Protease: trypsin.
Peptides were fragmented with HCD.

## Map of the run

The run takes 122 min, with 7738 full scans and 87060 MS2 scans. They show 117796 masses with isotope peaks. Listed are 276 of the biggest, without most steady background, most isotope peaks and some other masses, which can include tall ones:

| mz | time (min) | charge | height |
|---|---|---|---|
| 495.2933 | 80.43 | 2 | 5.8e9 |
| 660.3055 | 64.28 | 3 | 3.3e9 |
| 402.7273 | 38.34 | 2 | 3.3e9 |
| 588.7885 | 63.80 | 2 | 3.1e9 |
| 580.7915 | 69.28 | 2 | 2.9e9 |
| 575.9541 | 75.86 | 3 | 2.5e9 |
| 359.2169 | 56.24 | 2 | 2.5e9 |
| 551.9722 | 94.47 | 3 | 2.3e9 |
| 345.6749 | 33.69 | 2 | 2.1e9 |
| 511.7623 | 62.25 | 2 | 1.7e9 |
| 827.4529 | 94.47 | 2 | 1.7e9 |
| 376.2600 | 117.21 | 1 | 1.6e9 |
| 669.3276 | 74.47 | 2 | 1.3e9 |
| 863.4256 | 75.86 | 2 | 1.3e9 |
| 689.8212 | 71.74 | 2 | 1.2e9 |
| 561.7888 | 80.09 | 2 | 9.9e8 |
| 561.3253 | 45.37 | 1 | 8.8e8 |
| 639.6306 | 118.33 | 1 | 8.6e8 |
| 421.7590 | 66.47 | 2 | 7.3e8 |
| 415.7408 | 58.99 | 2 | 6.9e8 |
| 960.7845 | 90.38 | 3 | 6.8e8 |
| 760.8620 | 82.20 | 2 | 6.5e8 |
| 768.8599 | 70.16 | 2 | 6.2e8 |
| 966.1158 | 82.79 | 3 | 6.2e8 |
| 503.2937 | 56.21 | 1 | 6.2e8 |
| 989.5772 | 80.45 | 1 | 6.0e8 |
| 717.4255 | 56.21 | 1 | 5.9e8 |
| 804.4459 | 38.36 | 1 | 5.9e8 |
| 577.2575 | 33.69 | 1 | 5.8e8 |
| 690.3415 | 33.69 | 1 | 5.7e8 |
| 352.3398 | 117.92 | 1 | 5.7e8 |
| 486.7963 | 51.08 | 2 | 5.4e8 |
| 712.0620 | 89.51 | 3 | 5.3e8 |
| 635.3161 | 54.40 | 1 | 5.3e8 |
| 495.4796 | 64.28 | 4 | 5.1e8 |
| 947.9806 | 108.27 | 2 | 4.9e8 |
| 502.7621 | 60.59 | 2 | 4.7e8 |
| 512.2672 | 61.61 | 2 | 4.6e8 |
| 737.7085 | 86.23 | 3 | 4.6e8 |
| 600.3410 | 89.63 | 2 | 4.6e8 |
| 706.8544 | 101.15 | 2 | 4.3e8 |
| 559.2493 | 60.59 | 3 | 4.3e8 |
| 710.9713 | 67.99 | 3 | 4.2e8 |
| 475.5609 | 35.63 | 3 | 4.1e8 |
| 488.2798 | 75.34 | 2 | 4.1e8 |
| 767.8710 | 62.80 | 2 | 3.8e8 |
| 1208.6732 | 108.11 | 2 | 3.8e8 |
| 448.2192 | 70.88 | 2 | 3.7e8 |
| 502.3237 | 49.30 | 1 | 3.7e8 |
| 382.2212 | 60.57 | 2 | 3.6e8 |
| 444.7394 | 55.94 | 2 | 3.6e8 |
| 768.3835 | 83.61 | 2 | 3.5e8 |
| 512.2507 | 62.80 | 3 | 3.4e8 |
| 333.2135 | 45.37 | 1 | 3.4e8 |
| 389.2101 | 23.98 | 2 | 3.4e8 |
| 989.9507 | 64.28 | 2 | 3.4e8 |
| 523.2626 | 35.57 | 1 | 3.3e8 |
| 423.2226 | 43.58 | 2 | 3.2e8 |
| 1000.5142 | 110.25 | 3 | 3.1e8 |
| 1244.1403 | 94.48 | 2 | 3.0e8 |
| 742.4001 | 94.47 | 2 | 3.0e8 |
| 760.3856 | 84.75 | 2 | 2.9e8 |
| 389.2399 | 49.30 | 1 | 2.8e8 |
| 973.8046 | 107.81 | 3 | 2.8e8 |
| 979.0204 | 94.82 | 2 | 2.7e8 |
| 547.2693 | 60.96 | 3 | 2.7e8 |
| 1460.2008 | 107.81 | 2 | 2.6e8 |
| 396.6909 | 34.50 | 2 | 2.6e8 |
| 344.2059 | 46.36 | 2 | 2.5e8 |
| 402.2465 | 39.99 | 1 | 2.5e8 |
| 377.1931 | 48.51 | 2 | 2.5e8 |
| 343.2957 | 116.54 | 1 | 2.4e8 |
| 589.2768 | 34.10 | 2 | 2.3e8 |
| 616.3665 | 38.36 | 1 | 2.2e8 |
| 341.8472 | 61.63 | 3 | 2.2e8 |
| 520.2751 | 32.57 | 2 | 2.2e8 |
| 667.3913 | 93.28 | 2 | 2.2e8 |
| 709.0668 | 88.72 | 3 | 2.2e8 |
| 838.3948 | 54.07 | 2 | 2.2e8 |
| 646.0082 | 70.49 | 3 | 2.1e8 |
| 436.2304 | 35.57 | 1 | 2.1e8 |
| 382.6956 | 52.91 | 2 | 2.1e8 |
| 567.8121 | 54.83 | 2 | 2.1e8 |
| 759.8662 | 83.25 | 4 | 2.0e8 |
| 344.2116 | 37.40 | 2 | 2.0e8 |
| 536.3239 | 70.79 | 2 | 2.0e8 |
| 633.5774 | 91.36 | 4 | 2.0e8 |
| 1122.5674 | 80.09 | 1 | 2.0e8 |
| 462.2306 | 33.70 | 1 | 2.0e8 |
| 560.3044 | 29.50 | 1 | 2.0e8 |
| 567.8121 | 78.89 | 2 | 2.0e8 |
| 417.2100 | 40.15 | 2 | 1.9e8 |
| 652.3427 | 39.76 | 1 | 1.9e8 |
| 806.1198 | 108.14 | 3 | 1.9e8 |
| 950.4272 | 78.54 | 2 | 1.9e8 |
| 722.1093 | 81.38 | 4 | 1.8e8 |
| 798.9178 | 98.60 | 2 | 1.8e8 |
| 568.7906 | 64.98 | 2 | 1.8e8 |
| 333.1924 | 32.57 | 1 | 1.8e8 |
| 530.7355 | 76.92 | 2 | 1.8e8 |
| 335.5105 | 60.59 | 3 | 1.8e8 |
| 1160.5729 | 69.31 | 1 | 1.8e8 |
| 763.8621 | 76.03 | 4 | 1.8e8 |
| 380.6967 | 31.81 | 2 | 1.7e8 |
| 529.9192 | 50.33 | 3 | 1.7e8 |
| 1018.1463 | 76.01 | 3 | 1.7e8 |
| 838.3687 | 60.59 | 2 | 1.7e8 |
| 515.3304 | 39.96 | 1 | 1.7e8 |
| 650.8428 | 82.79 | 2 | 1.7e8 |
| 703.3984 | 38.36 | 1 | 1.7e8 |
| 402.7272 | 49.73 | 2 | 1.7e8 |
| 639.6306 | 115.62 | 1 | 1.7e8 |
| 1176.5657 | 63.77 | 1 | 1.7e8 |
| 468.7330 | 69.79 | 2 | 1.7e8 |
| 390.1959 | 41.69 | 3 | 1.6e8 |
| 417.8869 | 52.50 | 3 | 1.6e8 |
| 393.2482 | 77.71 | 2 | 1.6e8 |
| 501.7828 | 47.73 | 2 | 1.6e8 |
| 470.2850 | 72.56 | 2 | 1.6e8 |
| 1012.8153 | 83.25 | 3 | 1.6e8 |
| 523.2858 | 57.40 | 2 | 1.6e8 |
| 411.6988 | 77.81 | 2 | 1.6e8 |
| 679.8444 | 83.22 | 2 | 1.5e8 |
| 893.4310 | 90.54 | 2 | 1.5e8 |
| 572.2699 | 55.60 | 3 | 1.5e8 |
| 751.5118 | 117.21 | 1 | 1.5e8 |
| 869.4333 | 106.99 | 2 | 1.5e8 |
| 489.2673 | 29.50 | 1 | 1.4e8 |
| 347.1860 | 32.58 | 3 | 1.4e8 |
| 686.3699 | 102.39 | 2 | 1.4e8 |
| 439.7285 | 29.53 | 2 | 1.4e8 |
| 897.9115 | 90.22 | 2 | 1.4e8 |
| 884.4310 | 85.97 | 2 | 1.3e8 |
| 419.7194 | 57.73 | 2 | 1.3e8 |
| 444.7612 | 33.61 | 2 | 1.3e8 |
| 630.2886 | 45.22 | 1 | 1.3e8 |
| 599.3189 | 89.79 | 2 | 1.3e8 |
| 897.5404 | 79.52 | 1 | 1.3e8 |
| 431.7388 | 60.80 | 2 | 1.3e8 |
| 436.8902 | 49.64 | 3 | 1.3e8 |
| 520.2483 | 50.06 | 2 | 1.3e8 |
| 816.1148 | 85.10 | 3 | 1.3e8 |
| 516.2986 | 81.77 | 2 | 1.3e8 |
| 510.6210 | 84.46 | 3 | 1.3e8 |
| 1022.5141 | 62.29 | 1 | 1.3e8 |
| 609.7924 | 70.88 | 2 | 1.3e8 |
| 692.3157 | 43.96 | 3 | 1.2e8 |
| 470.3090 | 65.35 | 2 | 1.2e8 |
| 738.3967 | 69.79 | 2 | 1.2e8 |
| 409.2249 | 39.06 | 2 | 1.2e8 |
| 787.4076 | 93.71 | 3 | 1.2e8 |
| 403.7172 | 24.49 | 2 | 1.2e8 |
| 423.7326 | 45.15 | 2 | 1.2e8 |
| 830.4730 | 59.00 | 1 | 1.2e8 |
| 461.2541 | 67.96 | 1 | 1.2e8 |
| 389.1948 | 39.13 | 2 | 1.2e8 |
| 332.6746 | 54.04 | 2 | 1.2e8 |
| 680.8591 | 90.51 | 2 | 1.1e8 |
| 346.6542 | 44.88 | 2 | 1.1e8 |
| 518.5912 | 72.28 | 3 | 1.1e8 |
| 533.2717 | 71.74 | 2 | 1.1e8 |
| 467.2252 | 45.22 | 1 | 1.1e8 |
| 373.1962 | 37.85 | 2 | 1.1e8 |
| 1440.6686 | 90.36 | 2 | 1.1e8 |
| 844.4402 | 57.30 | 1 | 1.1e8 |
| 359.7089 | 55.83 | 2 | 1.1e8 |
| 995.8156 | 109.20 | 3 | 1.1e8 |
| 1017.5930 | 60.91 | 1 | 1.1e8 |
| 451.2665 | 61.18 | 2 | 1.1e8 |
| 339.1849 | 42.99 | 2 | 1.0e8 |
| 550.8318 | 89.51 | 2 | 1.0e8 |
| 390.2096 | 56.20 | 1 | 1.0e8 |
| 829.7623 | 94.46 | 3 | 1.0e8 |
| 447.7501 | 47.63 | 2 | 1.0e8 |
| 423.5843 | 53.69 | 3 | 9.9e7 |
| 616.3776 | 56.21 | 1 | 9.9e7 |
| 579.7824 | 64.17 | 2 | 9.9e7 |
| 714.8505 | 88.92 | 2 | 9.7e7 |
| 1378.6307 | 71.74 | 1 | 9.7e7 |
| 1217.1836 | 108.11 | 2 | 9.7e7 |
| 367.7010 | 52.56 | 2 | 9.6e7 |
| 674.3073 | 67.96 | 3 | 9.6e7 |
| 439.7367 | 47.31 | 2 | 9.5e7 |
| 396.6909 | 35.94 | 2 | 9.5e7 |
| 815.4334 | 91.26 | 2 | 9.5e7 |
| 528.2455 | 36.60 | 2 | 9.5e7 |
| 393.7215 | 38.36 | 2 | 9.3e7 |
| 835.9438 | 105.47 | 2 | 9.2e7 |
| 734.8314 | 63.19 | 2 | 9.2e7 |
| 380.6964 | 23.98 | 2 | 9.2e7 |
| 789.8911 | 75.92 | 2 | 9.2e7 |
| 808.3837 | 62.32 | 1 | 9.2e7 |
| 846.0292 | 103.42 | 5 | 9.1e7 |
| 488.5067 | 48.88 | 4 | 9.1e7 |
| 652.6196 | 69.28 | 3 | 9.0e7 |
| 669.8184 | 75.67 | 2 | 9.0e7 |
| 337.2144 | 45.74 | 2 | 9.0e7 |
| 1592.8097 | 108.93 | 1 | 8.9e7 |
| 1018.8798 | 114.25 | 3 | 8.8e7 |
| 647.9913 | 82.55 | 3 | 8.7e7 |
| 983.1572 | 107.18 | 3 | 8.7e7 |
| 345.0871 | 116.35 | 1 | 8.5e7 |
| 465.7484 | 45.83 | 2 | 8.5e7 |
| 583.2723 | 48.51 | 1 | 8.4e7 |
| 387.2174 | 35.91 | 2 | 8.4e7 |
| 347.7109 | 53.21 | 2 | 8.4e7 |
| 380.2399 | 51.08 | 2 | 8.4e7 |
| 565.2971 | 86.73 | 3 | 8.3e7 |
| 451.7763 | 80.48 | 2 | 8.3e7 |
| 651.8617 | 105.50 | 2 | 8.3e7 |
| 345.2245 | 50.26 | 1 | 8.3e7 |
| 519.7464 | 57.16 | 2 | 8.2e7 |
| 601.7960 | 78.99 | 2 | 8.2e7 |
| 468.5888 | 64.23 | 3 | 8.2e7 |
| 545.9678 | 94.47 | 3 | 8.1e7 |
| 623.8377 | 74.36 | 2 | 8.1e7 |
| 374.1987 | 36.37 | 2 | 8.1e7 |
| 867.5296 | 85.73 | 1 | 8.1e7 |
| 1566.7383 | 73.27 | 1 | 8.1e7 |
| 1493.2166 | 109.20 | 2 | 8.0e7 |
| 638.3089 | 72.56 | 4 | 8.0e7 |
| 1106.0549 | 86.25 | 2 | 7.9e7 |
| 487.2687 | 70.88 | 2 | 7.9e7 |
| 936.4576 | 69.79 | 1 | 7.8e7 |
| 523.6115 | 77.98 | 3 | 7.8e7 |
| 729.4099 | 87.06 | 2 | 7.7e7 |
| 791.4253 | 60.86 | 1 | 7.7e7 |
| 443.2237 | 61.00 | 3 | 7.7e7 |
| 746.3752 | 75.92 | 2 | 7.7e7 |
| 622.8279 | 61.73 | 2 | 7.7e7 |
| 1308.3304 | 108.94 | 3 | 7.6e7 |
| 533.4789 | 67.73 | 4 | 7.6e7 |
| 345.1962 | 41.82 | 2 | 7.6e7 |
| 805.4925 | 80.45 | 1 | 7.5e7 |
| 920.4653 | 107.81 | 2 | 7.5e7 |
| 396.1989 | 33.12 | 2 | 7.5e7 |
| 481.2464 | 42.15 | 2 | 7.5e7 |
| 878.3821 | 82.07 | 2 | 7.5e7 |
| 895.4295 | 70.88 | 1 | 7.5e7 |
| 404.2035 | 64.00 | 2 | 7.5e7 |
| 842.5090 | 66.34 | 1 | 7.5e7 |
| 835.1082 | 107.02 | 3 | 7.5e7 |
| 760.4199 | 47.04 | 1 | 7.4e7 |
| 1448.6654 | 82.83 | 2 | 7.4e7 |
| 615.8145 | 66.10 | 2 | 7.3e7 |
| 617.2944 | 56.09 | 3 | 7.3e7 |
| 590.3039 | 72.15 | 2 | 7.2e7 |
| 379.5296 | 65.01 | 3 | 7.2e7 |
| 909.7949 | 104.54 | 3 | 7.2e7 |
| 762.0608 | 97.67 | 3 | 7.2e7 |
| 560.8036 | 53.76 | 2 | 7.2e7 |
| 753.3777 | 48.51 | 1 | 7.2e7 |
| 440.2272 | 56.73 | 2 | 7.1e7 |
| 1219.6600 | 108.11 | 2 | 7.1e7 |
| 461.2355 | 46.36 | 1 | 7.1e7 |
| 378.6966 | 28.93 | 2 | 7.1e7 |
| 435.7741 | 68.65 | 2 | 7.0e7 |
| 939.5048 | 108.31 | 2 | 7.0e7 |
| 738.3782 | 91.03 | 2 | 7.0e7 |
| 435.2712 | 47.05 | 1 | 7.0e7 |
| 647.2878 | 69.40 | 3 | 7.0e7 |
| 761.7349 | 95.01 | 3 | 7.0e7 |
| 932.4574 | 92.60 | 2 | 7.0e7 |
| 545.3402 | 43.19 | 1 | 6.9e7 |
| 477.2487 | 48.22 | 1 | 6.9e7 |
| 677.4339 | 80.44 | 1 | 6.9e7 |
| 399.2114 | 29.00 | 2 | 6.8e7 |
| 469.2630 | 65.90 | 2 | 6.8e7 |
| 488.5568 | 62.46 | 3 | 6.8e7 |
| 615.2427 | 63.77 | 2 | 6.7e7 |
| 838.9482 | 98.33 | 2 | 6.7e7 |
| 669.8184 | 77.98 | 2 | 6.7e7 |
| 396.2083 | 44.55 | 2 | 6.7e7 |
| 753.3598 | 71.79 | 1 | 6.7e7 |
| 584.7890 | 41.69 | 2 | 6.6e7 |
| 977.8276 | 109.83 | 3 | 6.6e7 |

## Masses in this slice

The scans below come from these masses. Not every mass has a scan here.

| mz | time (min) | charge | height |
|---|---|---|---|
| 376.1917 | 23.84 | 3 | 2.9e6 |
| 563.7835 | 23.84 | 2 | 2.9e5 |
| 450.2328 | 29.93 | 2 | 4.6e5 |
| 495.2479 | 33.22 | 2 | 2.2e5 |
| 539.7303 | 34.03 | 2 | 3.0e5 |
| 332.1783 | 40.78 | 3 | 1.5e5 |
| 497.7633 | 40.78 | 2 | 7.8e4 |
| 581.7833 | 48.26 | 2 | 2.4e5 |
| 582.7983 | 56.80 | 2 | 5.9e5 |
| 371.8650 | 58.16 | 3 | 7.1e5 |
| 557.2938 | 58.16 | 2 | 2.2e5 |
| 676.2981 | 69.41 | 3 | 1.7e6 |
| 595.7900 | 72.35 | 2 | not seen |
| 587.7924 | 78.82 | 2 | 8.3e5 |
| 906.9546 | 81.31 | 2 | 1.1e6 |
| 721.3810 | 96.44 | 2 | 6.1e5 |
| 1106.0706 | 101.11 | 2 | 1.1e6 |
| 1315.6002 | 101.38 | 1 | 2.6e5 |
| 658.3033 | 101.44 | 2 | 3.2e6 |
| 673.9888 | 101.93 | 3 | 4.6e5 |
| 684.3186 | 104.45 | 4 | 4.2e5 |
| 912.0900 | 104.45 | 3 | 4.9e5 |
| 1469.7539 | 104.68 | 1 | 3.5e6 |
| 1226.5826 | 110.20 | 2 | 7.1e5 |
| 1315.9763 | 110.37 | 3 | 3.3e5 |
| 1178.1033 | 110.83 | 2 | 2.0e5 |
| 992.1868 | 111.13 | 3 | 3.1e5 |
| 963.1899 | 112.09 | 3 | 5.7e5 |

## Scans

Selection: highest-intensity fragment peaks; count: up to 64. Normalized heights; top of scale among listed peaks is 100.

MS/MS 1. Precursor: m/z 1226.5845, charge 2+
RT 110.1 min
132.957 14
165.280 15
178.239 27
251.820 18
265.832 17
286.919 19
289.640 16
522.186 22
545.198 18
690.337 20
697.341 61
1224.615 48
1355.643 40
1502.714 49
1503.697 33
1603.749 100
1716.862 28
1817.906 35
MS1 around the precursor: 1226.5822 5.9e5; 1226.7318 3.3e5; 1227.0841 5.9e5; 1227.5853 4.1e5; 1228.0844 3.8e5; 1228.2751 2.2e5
Labelled peaks:
ion	m/z
b4+	522.186
y6+	697.341
y11+	1224.615
y12+	1355.643
y13+	1502.714
y14+	1603.749
y15+	1716.862
y16+	1817.906
Top hit: YNDELTLTFMSNNLVGGFFNR
Confidence in the match: high
Other possibilities: -

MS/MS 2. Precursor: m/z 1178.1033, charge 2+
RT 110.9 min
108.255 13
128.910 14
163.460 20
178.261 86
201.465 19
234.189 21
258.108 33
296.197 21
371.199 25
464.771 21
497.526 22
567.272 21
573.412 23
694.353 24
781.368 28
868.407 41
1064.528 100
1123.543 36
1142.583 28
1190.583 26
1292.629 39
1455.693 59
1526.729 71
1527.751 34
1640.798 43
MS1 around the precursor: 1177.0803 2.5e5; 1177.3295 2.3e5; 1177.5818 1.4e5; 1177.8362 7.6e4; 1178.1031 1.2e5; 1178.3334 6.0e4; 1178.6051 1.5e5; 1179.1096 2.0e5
Labelled peaks:
ion	m/z
b3-H2O+	258.108
y7+	781.368
y8+	868.407
y10+	1064.528
y12+	1292.629
y13+	1455.693
y14+	1526.729
Top hit: TSSILDVIAYDLPVSSLDFDGK
Confidence in the match: high
Other possibilities: -

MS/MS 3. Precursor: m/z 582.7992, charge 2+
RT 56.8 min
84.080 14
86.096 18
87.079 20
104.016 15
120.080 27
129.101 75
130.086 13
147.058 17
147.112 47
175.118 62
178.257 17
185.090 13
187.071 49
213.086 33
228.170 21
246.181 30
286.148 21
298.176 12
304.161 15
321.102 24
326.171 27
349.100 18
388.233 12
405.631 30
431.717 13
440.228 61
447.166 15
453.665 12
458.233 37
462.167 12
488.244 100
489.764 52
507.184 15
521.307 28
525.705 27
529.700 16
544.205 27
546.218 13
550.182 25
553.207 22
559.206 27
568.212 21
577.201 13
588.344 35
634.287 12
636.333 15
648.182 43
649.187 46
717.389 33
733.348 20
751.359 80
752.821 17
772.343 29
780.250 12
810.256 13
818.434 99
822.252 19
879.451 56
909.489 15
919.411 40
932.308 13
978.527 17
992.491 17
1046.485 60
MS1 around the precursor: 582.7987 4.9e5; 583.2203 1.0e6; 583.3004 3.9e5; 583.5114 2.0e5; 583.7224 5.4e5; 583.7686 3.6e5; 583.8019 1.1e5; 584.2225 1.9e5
Labelled peaks:
ion	m/z
imm(K-NH3)	84.080
imm(F)	120.080
y1-H2O+	129.101
y1-NH3+	130.086
y1+	147.112
b2+	187.071
y2-H2O+	228.170
y2+	246.181
y8-NH3++	431.717
y8++	440.228
y9++	489.764
y5+	521.307
y6+	636.333
y7-H2O+	733.348
y7+	751.359
b8+	772.343
y8+	879.451
b9+	919.411
y9+	978.527
Top hit: GEVKDDGAFVK
Confidence in the match: very high
Other possibilities: -

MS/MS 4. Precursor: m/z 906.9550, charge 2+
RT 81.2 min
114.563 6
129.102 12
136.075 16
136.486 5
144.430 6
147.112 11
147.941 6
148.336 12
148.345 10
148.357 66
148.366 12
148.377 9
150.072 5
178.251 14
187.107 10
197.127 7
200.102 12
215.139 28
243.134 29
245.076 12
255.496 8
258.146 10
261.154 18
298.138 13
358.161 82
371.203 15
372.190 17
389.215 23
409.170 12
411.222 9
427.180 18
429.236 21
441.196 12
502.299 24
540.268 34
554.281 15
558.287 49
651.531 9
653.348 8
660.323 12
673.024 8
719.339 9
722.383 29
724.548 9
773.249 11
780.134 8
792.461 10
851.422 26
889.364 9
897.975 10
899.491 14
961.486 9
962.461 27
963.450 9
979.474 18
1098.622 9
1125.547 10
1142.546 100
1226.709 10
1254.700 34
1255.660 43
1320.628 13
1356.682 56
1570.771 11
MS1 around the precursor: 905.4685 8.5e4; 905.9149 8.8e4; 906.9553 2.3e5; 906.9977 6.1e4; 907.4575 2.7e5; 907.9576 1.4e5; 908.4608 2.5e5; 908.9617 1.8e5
Labelled peaks:
ion	m/z
y1-H2O+	129.102
imm(Y)	136.075
y1+	147.112
a2+	215.139
b2+	243.134
ED internal	245.076
y2+	261.154
b3+	358.161
y3-H2O+	371.203
y3-NH3+	372.190
y3+	389.215
DVTI internal	429.236
y4+	502.299
b5-H2O+	540.268
b5+	558.287
b6-H2O+	653.348
y6+	722.383
y7+	851.422
y8-H2O+	961.486
y8-NH3+	962.461
y8+	979.474
y9+	1142.546
y11+	1356.682
y13+	1570.771
Top hit: LEDVTIYQEGYIQNK
Confidence in the match: very high
Other possibilities: -

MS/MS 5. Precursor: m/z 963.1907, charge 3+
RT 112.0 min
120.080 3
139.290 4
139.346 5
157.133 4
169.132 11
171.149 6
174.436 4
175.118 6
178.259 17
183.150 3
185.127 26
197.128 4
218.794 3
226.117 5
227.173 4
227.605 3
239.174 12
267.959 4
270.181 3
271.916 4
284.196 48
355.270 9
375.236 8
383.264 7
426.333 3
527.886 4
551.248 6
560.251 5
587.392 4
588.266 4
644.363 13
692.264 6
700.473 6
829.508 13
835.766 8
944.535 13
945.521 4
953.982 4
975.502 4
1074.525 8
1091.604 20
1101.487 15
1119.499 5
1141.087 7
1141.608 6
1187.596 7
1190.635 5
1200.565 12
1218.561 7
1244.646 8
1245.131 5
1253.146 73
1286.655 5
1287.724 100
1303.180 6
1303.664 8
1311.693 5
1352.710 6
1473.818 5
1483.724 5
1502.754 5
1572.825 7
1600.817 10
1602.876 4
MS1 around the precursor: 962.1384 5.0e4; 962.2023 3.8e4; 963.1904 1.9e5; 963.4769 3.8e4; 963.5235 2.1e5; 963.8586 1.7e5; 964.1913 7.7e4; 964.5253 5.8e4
Labelled peaks:
ion	m/z
imm(F)	120.080
a2+	157.133
VP-CO internal	169.132
y1+	175.118
b2+	185.127
VP internal	197.128
PQ internal	226.117
AVV internal	270.181
b3+	284.196
a4+	355.270
y3+	375.236
b4+	383.264
y5+	587.392
PVFDE internal	588.266
y11++	644.363
y6+	700.473
y7+	829.508
y8+	944.535
b11+	1074.525
y9+	1091.604
b12+	1187.596
y24-NH3++	1244.646
y24++	1253.146
b13+	1286.655
y11+	1287.724
y13+	1473.818
a17+	1572.825
b17+	1600.817
Top hit: LAVVPQGGNTDLVGASVPVFDEIVLSLR, carrying a sodium ion in place of a proton (+21.982 Da) at an undetermined site
Confidence in the match: high
Other possibilities: -

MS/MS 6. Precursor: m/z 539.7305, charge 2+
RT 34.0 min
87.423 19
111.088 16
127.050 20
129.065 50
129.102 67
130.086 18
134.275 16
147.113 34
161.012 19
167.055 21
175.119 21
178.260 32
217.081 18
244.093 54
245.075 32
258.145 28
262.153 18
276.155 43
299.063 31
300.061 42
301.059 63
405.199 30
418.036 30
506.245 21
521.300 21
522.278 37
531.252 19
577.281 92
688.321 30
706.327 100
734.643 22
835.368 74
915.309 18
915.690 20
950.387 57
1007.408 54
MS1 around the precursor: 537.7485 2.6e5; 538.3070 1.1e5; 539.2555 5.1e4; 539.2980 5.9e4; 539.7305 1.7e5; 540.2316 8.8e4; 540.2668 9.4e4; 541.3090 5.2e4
Labelled peaks:
ion	m/z
b2+	129.065
y1-H2O+	129.102
y1-NH3+	130.086
y1+	147.113
DE-CO internal	217.081
b3+	244.093
DE internal	245.075
y2-H2O+	258.145
y2+	276.155
y3+	405.199
y4+	506.245
y5+	577.281
y6-H2O+	688.321
y6+	706.327
y7+	835.368
y8+	950.387
y9+	1007.408
Top hit: AGDEEATEEK
Confidence in the match: very high
Other possibilities: -

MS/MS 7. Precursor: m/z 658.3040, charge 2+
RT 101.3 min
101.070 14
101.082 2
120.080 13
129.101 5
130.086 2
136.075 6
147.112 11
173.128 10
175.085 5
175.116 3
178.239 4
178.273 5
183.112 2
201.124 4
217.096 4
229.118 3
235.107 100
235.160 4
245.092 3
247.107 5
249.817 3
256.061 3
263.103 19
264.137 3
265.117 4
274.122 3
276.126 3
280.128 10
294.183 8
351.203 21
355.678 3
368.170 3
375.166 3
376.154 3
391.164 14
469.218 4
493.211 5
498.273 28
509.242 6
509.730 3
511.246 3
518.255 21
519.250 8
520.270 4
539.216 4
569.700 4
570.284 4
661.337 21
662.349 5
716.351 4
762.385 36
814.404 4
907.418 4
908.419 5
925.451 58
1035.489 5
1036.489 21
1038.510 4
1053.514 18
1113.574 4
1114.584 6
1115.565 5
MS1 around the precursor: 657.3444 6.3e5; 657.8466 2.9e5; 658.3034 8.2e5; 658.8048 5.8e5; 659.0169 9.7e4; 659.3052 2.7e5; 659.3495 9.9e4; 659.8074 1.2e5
Labelled peaks:
ion	m/z
imm(F)	120.080
y1-NH3+	130.086
imm(Y)	136.075
y1+	147.112
a2+	235.107
b2-H2O+	245.092
YT-H2O internal	247.107
b2+	263.103
YT internal	265.117
y2+	294.183
y3+	351.203
b3+	391.164
y4+	498.273
y8-H2O++	518.255
y5+	661.337
y6+	762.385
y7-NH3+	908.419
y7+	925.451
y8-H2O+	1035.489
y8-NH3+	1036.489
y8+	1053.514
Top hit: DFQYTYFGFK
Confidence in the match: very high
Other possibilities: -

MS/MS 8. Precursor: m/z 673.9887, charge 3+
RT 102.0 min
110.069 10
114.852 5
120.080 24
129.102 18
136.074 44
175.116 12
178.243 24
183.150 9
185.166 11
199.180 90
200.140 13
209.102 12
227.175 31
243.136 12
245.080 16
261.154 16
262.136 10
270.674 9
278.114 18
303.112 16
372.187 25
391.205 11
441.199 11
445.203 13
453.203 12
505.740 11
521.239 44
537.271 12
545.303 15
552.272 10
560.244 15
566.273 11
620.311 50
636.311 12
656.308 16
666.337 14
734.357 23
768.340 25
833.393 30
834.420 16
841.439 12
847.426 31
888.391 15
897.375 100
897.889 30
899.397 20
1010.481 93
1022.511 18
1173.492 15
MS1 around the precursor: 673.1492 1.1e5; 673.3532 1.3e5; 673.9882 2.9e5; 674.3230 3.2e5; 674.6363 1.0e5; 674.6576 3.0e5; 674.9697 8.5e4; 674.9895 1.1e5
Labelled peaks:
ion	m/z
imm(H)	110.069
y1-H2O+	129.102
imm(Y)	136.074
b2+	209.102
EI internal	243.136
y2+	261.154
YN internal	278.114
y3-H2O+	372.187
b9++	505.740
y4+	521.239
b5+	566.273
y5+	620.311
b7+	768.340
y7+	847.426
b8+	897.375
b9+	1010.481
Top hit: HAPM[Oxidation]ISDEIYNIVMENK
Confidence in the match: very high
Other possibilities: -

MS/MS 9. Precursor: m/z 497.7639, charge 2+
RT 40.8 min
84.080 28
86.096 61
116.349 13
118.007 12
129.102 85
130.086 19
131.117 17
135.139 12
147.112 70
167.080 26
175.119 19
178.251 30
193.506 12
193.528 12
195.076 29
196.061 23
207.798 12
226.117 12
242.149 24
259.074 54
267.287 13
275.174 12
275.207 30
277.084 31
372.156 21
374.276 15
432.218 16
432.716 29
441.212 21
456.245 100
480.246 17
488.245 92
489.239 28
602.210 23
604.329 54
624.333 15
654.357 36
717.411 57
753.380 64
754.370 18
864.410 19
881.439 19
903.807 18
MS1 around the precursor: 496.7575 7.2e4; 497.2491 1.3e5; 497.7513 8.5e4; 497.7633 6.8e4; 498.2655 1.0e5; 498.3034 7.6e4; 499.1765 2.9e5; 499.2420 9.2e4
Labelled peaks:
ion	m/z
imm(K-NH3)	84.080
imm(L/I)	86.096
y1-H2O+	129.102
y1-NH3+	130.086
y1+	147.112
b2+	242.149
y2+	275.207
y7-H2O++	432.218
y5+	624.333
y6+	753.380
y7-NH3+	864.410
y7+	881.439
Top hit: LQEDAYKK
Confidence in the match: high
Other possibilities: -

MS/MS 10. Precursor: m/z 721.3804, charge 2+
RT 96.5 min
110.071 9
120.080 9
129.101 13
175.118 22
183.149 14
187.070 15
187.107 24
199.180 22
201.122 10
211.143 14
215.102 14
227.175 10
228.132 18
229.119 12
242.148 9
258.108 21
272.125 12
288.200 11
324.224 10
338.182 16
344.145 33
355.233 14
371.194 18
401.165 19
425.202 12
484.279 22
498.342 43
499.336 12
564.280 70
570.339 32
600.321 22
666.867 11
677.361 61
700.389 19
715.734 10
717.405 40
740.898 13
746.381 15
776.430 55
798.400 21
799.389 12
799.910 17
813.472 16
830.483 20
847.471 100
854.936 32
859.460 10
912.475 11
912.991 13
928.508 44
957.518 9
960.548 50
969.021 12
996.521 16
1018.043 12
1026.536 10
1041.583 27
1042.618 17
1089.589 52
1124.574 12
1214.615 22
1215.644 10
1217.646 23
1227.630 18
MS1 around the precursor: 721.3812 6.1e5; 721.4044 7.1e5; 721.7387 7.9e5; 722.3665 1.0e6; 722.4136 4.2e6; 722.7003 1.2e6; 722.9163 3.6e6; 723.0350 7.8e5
Labelled peaks:
ion	m/z
y1+	175.118
a2+	187.107
b2+	215.102
b3+	272.125
y2+	288.200
b4+	401.165
y4+	498.342
y6+	700.389
y7+	813.472
y8+	928.508
y9+	1041.583
Top hit: DVGEIDLSDPILR
Confidence in the match: very high
Other possibilities: -

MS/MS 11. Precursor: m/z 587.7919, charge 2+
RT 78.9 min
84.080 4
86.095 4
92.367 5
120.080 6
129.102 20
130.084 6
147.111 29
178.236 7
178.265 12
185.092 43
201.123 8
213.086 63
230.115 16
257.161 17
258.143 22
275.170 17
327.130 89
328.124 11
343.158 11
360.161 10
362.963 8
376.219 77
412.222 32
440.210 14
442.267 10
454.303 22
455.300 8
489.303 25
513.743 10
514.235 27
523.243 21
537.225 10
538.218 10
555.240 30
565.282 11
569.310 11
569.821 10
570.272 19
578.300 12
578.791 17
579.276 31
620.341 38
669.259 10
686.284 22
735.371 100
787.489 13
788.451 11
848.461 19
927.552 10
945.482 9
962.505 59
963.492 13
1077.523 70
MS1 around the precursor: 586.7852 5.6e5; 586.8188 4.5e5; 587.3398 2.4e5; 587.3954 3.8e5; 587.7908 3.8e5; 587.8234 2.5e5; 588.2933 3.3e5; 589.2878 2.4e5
Labelled peaks:
ion	m/z
imm(K-NH3)	84.080
imm(L/I)	86.095
y1-H2O+	129.102
y1-NH3+	130.084
y1+	147.111
a2+	185.092
b2+	213.086
TQ internal	230.115
y2-H2O+	257.161
y2-NH3+	258.143
y2+	275.170
b3+	327.130
DNI internal	343.158
IDM internal	360.161
y3+	376.219
b4+	440.210
y4+	489.303
b5-H2O+	537.225
b5-NH3+	538.218
b5+	555.240
p-H2O++	578.791
p-NH3++	579.276
y5+	620.341
b6-NH3+	669.259
b6+	686.284
y6+	735.371
y7+	848.461
y8-NH3+	945.482
y8+	962.505
y9+	1077.523
Top hit: PDNIDMITQK
Confidence in the match: very high
Other possibilities: -

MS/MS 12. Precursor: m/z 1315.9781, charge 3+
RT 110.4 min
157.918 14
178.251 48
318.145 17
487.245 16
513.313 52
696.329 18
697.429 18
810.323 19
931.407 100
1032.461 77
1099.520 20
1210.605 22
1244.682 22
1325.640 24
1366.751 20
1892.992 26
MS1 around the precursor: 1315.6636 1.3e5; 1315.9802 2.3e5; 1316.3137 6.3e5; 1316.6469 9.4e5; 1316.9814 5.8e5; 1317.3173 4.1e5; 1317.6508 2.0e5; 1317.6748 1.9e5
Labelled peaks:
ion	m/z
PGY internal	318.145
y8+	931.407
y9+	1032.461
b11+	1210.605
b12+	1325.640
b18+	1892.992
Top hit: DQALSNAHFLLDVLNGIAPGYVDYDLVTPGNTEEER
Confidence in the match: low
Other possibilities: -

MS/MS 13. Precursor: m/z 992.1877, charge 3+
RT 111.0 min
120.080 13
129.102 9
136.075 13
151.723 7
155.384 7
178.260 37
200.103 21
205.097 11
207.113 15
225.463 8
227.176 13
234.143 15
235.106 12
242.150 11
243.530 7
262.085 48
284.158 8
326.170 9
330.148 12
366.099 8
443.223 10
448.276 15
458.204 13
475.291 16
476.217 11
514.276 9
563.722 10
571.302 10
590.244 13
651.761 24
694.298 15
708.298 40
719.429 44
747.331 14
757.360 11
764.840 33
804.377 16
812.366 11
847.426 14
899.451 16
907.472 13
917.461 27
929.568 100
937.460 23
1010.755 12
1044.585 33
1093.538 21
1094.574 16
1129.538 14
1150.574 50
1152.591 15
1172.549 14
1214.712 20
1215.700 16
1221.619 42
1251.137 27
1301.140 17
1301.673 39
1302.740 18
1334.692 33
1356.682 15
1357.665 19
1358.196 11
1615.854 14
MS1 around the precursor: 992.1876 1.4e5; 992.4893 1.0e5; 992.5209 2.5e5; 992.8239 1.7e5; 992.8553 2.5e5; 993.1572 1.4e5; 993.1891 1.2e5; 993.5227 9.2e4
Labelled peaks:
ion	m/z
imm(F)	120.080
y1-H2O+	129.102
b2+	205.097
LDP internal	326.170
PMT internal	330.148
y4+	448.276
b5-NH3+	458.204
y7+	719.429
b8+	804.377
b9-H2O+	899.451
b9+	917.461
y9+	929.568
y10+	1044.585
y12+	1214.712
y16+	1615.854
Top hit: GFAQALDTIPMTLAENSGLDPIGTLSTLK
Confidence in the match: high
Other possibilities: -

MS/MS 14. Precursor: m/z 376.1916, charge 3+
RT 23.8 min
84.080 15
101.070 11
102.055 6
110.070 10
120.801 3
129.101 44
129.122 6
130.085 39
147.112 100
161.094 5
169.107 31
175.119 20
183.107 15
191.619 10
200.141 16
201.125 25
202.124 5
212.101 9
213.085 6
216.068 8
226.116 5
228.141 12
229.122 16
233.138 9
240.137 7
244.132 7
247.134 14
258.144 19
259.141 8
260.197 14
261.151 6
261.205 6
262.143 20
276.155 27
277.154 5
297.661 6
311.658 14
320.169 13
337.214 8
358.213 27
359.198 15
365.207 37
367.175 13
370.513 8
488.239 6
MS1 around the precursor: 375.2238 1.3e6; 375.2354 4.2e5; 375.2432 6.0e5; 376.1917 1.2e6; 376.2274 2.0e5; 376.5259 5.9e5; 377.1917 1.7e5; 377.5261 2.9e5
Labelled peaks:
ion	m/z
imm(K-NH3)	84.080
imm(Q)	101.070
imm(E)	102.055
imm(H)	110.070
y1-H2O+	129.101
y1-NH3+	130.085
y1+	147.112
b3++	183.107
b2+	228.141
y4-H2O++	244.132
b4++	247.134
y2-H2O+	258.144
y2+	276.155
b5++	311.658
a3+	337.214
y3-H2O+	359.198
b3+	365.207
b6-NH3++	367.175
p-NH3+++	370.513
y4-NH3+	488.239
Top hit: RAHQEQTEK
Confidence in the match: very high
Other possibilities: -

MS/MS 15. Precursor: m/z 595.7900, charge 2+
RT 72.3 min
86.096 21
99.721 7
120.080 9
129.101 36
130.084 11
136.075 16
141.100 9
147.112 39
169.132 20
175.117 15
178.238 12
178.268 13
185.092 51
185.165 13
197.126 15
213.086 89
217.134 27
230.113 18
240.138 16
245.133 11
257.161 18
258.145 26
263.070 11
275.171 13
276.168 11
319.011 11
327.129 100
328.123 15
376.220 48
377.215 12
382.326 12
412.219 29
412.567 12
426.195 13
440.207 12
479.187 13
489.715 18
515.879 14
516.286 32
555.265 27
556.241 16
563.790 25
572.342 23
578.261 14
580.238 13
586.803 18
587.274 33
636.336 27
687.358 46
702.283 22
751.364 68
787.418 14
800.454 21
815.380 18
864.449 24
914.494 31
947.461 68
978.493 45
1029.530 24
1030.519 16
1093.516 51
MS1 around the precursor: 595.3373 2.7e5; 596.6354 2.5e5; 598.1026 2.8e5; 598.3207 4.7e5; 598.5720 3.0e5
Against scan 11, the neutral mass is about 16.00 Da heavier. The peaks in common include that scan's b2+, b3+, y1+, y2+ and y3+. Shifted by that mass: that scan's b6+ to 702.283, y5+ to 636.336, y6+ to 751.364, y7+ to 864.449, y8+ to 978.493.
Labelled peaks:
ion	m/z
imm(L/I)	86.096
y1-H2O+	129.101
y1-NH3+	130.084
y1+	147.112
a2+	185.092
b2+	213.086
TQ internal	230.113
y2-H2O+	257.161
y2-NH3+	258.145
DM[Oxidation] internal	263.070
y2+	275.171
b3+	327.129
y3+	376.220
p-CH4SO++	563.790
y5-CH4SO+	572.342
p-NH3++	587.274
y5+	636.336
b6+	702.283
y6+	751.364
y7-CH4SO+	800.454
y7+	864.449
y8-CH4SO+	914.494
y8+	978.493
y9+	1093.516
Top hit: PDNIDM[Oxidation]ITQK
Confidence in the match: very high
Other possibilities: -

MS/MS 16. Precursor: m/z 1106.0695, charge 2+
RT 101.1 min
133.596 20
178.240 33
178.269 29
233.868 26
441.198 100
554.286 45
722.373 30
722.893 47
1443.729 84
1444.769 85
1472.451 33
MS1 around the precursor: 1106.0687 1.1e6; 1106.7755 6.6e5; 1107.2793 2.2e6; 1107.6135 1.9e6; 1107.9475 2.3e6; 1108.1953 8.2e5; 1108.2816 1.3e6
Labelled peaks:
ion	m/z
b4+	441.198
b5+	554.286
Top hit: DLPDLC[+71.0371]YLAKENSNFRLK with an M+1 precursor
Confidence in the match: low
Other possibilities: -

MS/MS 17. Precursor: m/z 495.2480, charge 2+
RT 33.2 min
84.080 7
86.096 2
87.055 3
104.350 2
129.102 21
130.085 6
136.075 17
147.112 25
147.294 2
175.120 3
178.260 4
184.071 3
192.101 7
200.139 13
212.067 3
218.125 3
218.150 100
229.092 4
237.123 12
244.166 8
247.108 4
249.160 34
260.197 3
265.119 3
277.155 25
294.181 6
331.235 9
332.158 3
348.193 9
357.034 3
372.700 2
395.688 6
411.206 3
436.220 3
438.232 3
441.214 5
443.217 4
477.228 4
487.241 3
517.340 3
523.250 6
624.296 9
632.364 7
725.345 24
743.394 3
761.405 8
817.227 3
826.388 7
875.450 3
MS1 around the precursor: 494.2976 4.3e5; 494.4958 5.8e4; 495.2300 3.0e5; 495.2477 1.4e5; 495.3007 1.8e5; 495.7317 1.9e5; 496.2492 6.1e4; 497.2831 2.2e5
Labelled peaks:
ion	m/z
imm(K-NH3)	84.080
imm(L/I)	86.096
a1+	87.055
y1-H2O+	129.102
y1-NH3+	130.085
y1+	147.112
b2-NH3+	212.067
b2+	229.092
y2+	260.197
y7++	438.232
y4+	517.340
y5+	632.364
y6-H2O+	743.394
y6+	761.405
y7+	875.450
Top hit: NNEDEKLK
Confidence in the match: very high
Other possibilities: -

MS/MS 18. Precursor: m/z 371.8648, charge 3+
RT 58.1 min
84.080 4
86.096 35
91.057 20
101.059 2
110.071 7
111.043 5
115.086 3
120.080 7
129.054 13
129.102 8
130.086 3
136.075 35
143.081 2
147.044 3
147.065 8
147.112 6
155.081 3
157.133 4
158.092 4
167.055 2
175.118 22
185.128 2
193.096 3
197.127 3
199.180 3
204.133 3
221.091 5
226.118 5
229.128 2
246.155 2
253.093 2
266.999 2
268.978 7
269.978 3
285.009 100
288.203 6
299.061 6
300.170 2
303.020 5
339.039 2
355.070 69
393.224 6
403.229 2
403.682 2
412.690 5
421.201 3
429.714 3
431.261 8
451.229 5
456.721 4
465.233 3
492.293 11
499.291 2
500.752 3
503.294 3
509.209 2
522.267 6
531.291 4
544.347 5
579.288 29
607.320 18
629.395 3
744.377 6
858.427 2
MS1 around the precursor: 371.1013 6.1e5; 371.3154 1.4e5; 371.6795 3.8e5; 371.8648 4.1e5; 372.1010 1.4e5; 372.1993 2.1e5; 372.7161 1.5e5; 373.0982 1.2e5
Labelled peaks:
ion	m/z
imm(L/I)	86.096
imm(H)	110.071
imm(F)	120.080
a2+	157.133
y1-NH3+	158.092
y1+	175.118
b2+	185.128
y2-NH3+	229.128
y2+	246.155
y3+	393.224
y7-NH3++	421.201
y7++	429.714
y8-NH3++	456.721
y8++	465.233
y4+	492.293
y9++	500.752
y5+	607.320
y6+	744.377
y7+	858.427
Top hit: IAANHDVFAR
Confidence in the match: very high
Other possibilities: -

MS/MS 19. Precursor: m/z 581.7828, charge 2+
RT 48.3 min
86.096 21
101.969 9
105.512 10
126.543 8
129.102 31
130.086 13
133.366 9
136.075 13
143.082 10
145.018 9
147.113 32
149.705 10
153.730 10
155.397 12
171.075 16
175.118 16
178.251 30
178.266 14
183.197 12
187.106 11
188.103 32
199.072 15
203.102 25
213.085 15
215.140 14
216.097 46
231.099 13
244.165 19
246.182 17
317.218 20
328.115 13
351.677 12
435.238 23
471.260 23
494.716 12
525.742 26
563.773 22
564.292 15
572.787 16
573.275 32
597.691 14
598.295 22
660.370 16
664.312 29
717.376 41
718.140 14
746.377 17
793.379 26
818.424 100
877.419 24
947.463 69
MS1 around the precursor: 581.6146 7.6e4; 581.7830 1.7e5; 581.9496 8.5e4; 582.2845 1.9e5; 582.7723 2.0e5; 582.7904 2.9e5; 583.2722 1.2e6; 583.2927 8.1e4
Labelled peaks:
ion	m/z
y1-H2O+	129.102
y1-NH3+	130.086
y1+	147.113
a2+	188.103
b2-NH3+	199.072
TE-CO internal	203.102
TE-H2O internal	213.085
b2+	216.097
TE internal	231.099
y2+	246.182
y3+	317.218
b3-NH3+	328.115
y7+	717.376
y8+	818.424
y9+	947.463
Top hit: NTETGEDVAVK
Confidence in the match: very high
Other possibilities: -

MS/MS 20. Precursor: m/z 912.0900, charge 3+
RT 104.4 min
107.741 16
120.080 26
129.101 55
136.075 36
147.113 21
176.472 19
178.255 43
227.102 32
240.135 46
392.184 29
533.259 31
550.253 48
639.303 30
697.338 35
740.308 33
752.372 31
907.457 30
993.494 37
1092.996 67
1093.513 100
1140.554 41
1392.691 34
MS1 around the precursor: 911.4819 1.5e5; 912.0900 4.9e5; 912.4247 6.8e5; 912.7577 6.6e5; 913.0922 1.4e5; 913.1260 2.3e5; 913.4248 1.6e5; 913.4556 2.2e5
Labelled peaks:
ion	m/z
imm(F)	120.080
y1-H2O+	129.101
imm(Y)	136.075
y1+	147.113
EP internal	227.102
b2-H2O+	240.135
b4+	550.253
y5+	639.303
b13++	740.308
y6+	752.372
y19++	1092.996
y11+	1392.691
Top hit: KEYEPESTGSSFHDFLQLFDETK
Confidence in the match: high
Other possibilities: -

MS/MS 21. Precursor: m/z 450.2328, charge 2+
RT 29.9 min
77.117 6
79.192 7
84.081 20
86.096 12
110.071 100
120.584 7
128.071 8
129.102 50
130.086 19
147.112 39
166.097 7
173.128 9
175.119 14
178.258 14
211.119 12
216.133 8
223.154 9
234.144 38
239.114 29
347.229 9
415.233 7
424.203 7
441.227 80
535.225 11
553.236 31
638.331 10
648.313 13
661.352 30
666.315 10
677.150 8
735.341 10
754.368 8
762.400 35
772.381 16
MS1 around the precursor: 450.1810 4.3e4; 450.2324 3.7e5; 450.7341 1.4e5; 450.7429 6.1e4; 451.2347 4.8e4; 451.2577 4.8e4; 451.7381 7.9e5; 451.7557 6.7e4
Labelled peaks:
ion	m/z
imm(K-NH3)	84.081
imm(L/I)	86.096
imm(H)	110.071
y1-H2O+	129.102
y1-NH3+	130.086
y1+	147.112
a2+	211.119
y2-H2O+	216.133
y2+	234.144
b2+	239.114
y3+	347.229
p-H2O++	441.227
b5-H2O+	535.225
b5+	553.236
b6-H2O+	648.313
y6+	661.352
b6+	666.315
b7-H2O+	735.341
y7+	762.400
Top hit: HTAENLSK
Confidence in the match: very high
Other possibilities: -

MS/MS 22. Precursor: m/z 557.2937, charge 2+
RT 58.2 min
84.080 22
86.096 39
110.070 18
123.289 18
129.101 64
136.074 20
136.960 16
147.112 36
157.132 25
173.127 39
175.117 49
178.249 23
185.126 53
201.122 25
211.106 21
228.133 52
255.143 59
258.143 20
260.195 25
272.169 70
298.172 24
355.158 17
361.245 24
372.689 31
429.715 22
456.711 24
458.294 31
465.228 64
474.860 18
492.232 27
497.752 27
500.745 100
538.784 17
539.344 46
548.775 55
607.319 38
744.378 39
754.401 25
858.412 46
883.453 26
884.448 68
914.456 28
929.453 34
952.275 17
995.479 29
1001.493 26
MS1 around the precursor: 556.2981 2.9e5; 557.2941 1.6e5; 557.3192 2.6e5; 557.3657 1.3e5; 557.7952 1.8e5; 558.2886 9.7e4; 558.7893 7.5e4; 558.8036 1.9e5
The same neutral mass as scan 18, at another charge and at about the same time. The peaks in common include scan 18's b2+, y1+, y5+, y6+, y7+, y7++, y8++ and y9++.
Labelled peaks:
ion	m/z
imm(L/I)	86.096
imm(H)	110.070
a2+	157.132
y1+	175.117
b2+	185.126
y6++	372.689
y7++	429.715
y8-NH3++	456.711
y8++	465.228
y9-NH3++	492.232
y9++	500.745
p-NH3++	548.775
y5+	607.319
y6+	744.378
y7+	858.412
y8+	929.453
Top hit: IAANHDVFAR
Confidence in the match: very high
Other possibilities: -

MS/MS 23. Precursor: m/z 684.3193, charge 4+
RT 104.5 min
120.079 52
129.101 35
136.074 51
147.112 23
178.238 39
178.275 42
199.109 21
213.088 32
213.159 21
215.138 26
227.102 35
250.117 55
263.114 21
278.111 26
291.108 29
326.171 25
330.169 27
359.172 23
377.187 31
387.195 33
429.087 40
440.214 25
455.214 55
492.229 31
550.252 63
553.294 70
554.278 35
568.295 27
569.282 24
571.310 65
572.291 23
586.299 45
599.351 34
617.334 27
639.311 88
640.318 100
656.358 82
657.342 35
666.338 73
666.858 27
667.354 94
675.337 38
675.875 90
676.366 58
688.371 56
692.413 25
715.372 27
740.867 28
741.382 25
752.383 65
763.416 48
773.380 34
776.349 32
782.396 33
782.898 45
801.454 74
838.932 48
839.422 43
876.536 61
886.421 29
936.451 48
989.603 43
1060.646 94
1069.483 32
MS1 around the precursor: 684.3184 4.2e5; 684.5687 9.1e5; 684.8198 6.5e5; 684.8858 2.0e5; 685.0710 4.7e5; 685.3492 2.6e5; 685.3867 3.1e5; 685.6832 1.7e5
Same neutral mass as scan 20, at another charge and at about the same time. Shared peaks include scan 20's b4+, y1+, y5+ and y6+.
Labelled peaks:
ion	m/z
imm(F)	120.079
y1-H2O+	129.101
imm(Y)	136.074
y1+	147.112
y4+	492.229
b4+	550.252
y5+	639.311
y6+	752.383
b6+	776.349
y16++	936.451
Top hit: KEYEPESTGSSFHDFLQLFDETK
Confidence in the match: high
Other possibilities: -

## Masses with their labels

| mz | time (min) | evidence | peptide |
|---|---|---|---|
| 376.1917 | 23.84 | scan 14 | RAHQEQTEK |
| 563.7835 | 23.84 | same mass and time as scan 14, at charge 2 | RAHQEQTEK |
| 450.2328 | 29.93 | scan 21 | HTAENLSK |
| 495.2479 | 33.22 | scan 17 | NNEDEKLK |
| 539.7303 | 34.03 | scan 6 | AGDEEATEEK |
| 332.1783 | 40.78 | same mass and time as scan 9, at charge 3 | LQEDAYKK |
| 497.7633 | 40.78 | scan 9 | LQEDAYKK |
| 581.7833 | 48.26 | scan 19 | NTETGEDVAVK |
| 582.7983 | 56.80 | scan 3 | GEVKDDGAFVK |
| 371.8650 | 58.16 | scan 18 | IAANHDVFAR |
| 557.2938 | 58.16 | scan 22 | IAANHDVFAR |
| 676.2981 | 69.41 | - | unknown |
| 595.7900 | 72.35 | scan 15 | PDNIDM[Oxidation]ITQK |
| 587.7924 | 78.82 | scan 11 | PDNIDMITQK |
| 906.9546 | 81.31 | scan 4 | LEDVTIYQEGYIQNK |
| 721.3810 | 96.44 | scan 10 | DVGEIDLSDPILR |
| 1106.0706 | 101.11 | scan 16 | DLPDLC[+71.0371]YLAKENSNFRLK with an M+1 precursor (uncertain) |
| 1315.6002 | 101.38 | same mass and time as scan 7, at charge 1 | DFQYTYFGFK |
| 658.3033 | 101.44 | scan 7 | DFQYTYFGFK |
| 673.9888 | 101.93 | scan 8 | HAPM[Oxidation]ISDEIYNIVMENK |
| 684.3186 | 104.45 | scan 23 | KEYEPESTGSSFHDFLQLFDETK |
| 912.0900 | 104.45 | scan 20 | KEYEPESTGSSFHDFLQLFDETK |
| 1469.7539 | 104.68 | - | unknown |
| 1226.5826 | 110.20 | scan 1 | YNDELTLTFMSNNLVGGFFNR |
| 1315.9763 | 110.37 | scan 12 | DQALSNAHFLLDVLNGIAPGYVDYDLVTPGNTEEER (uncertain) |
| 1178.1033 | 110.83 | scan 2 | TSSILDVIAYDLPVSSLDFDGK |
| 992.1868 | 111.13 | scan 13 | GFAQALDTIPMTLAENSGLDPIGTLSTLK |
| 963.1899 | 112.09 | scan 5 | LAVVPQGGNTDLVGASVPVFDEIVLSLR with a sodium ion in place of a proton (+21.982 Da) (unlocalised) |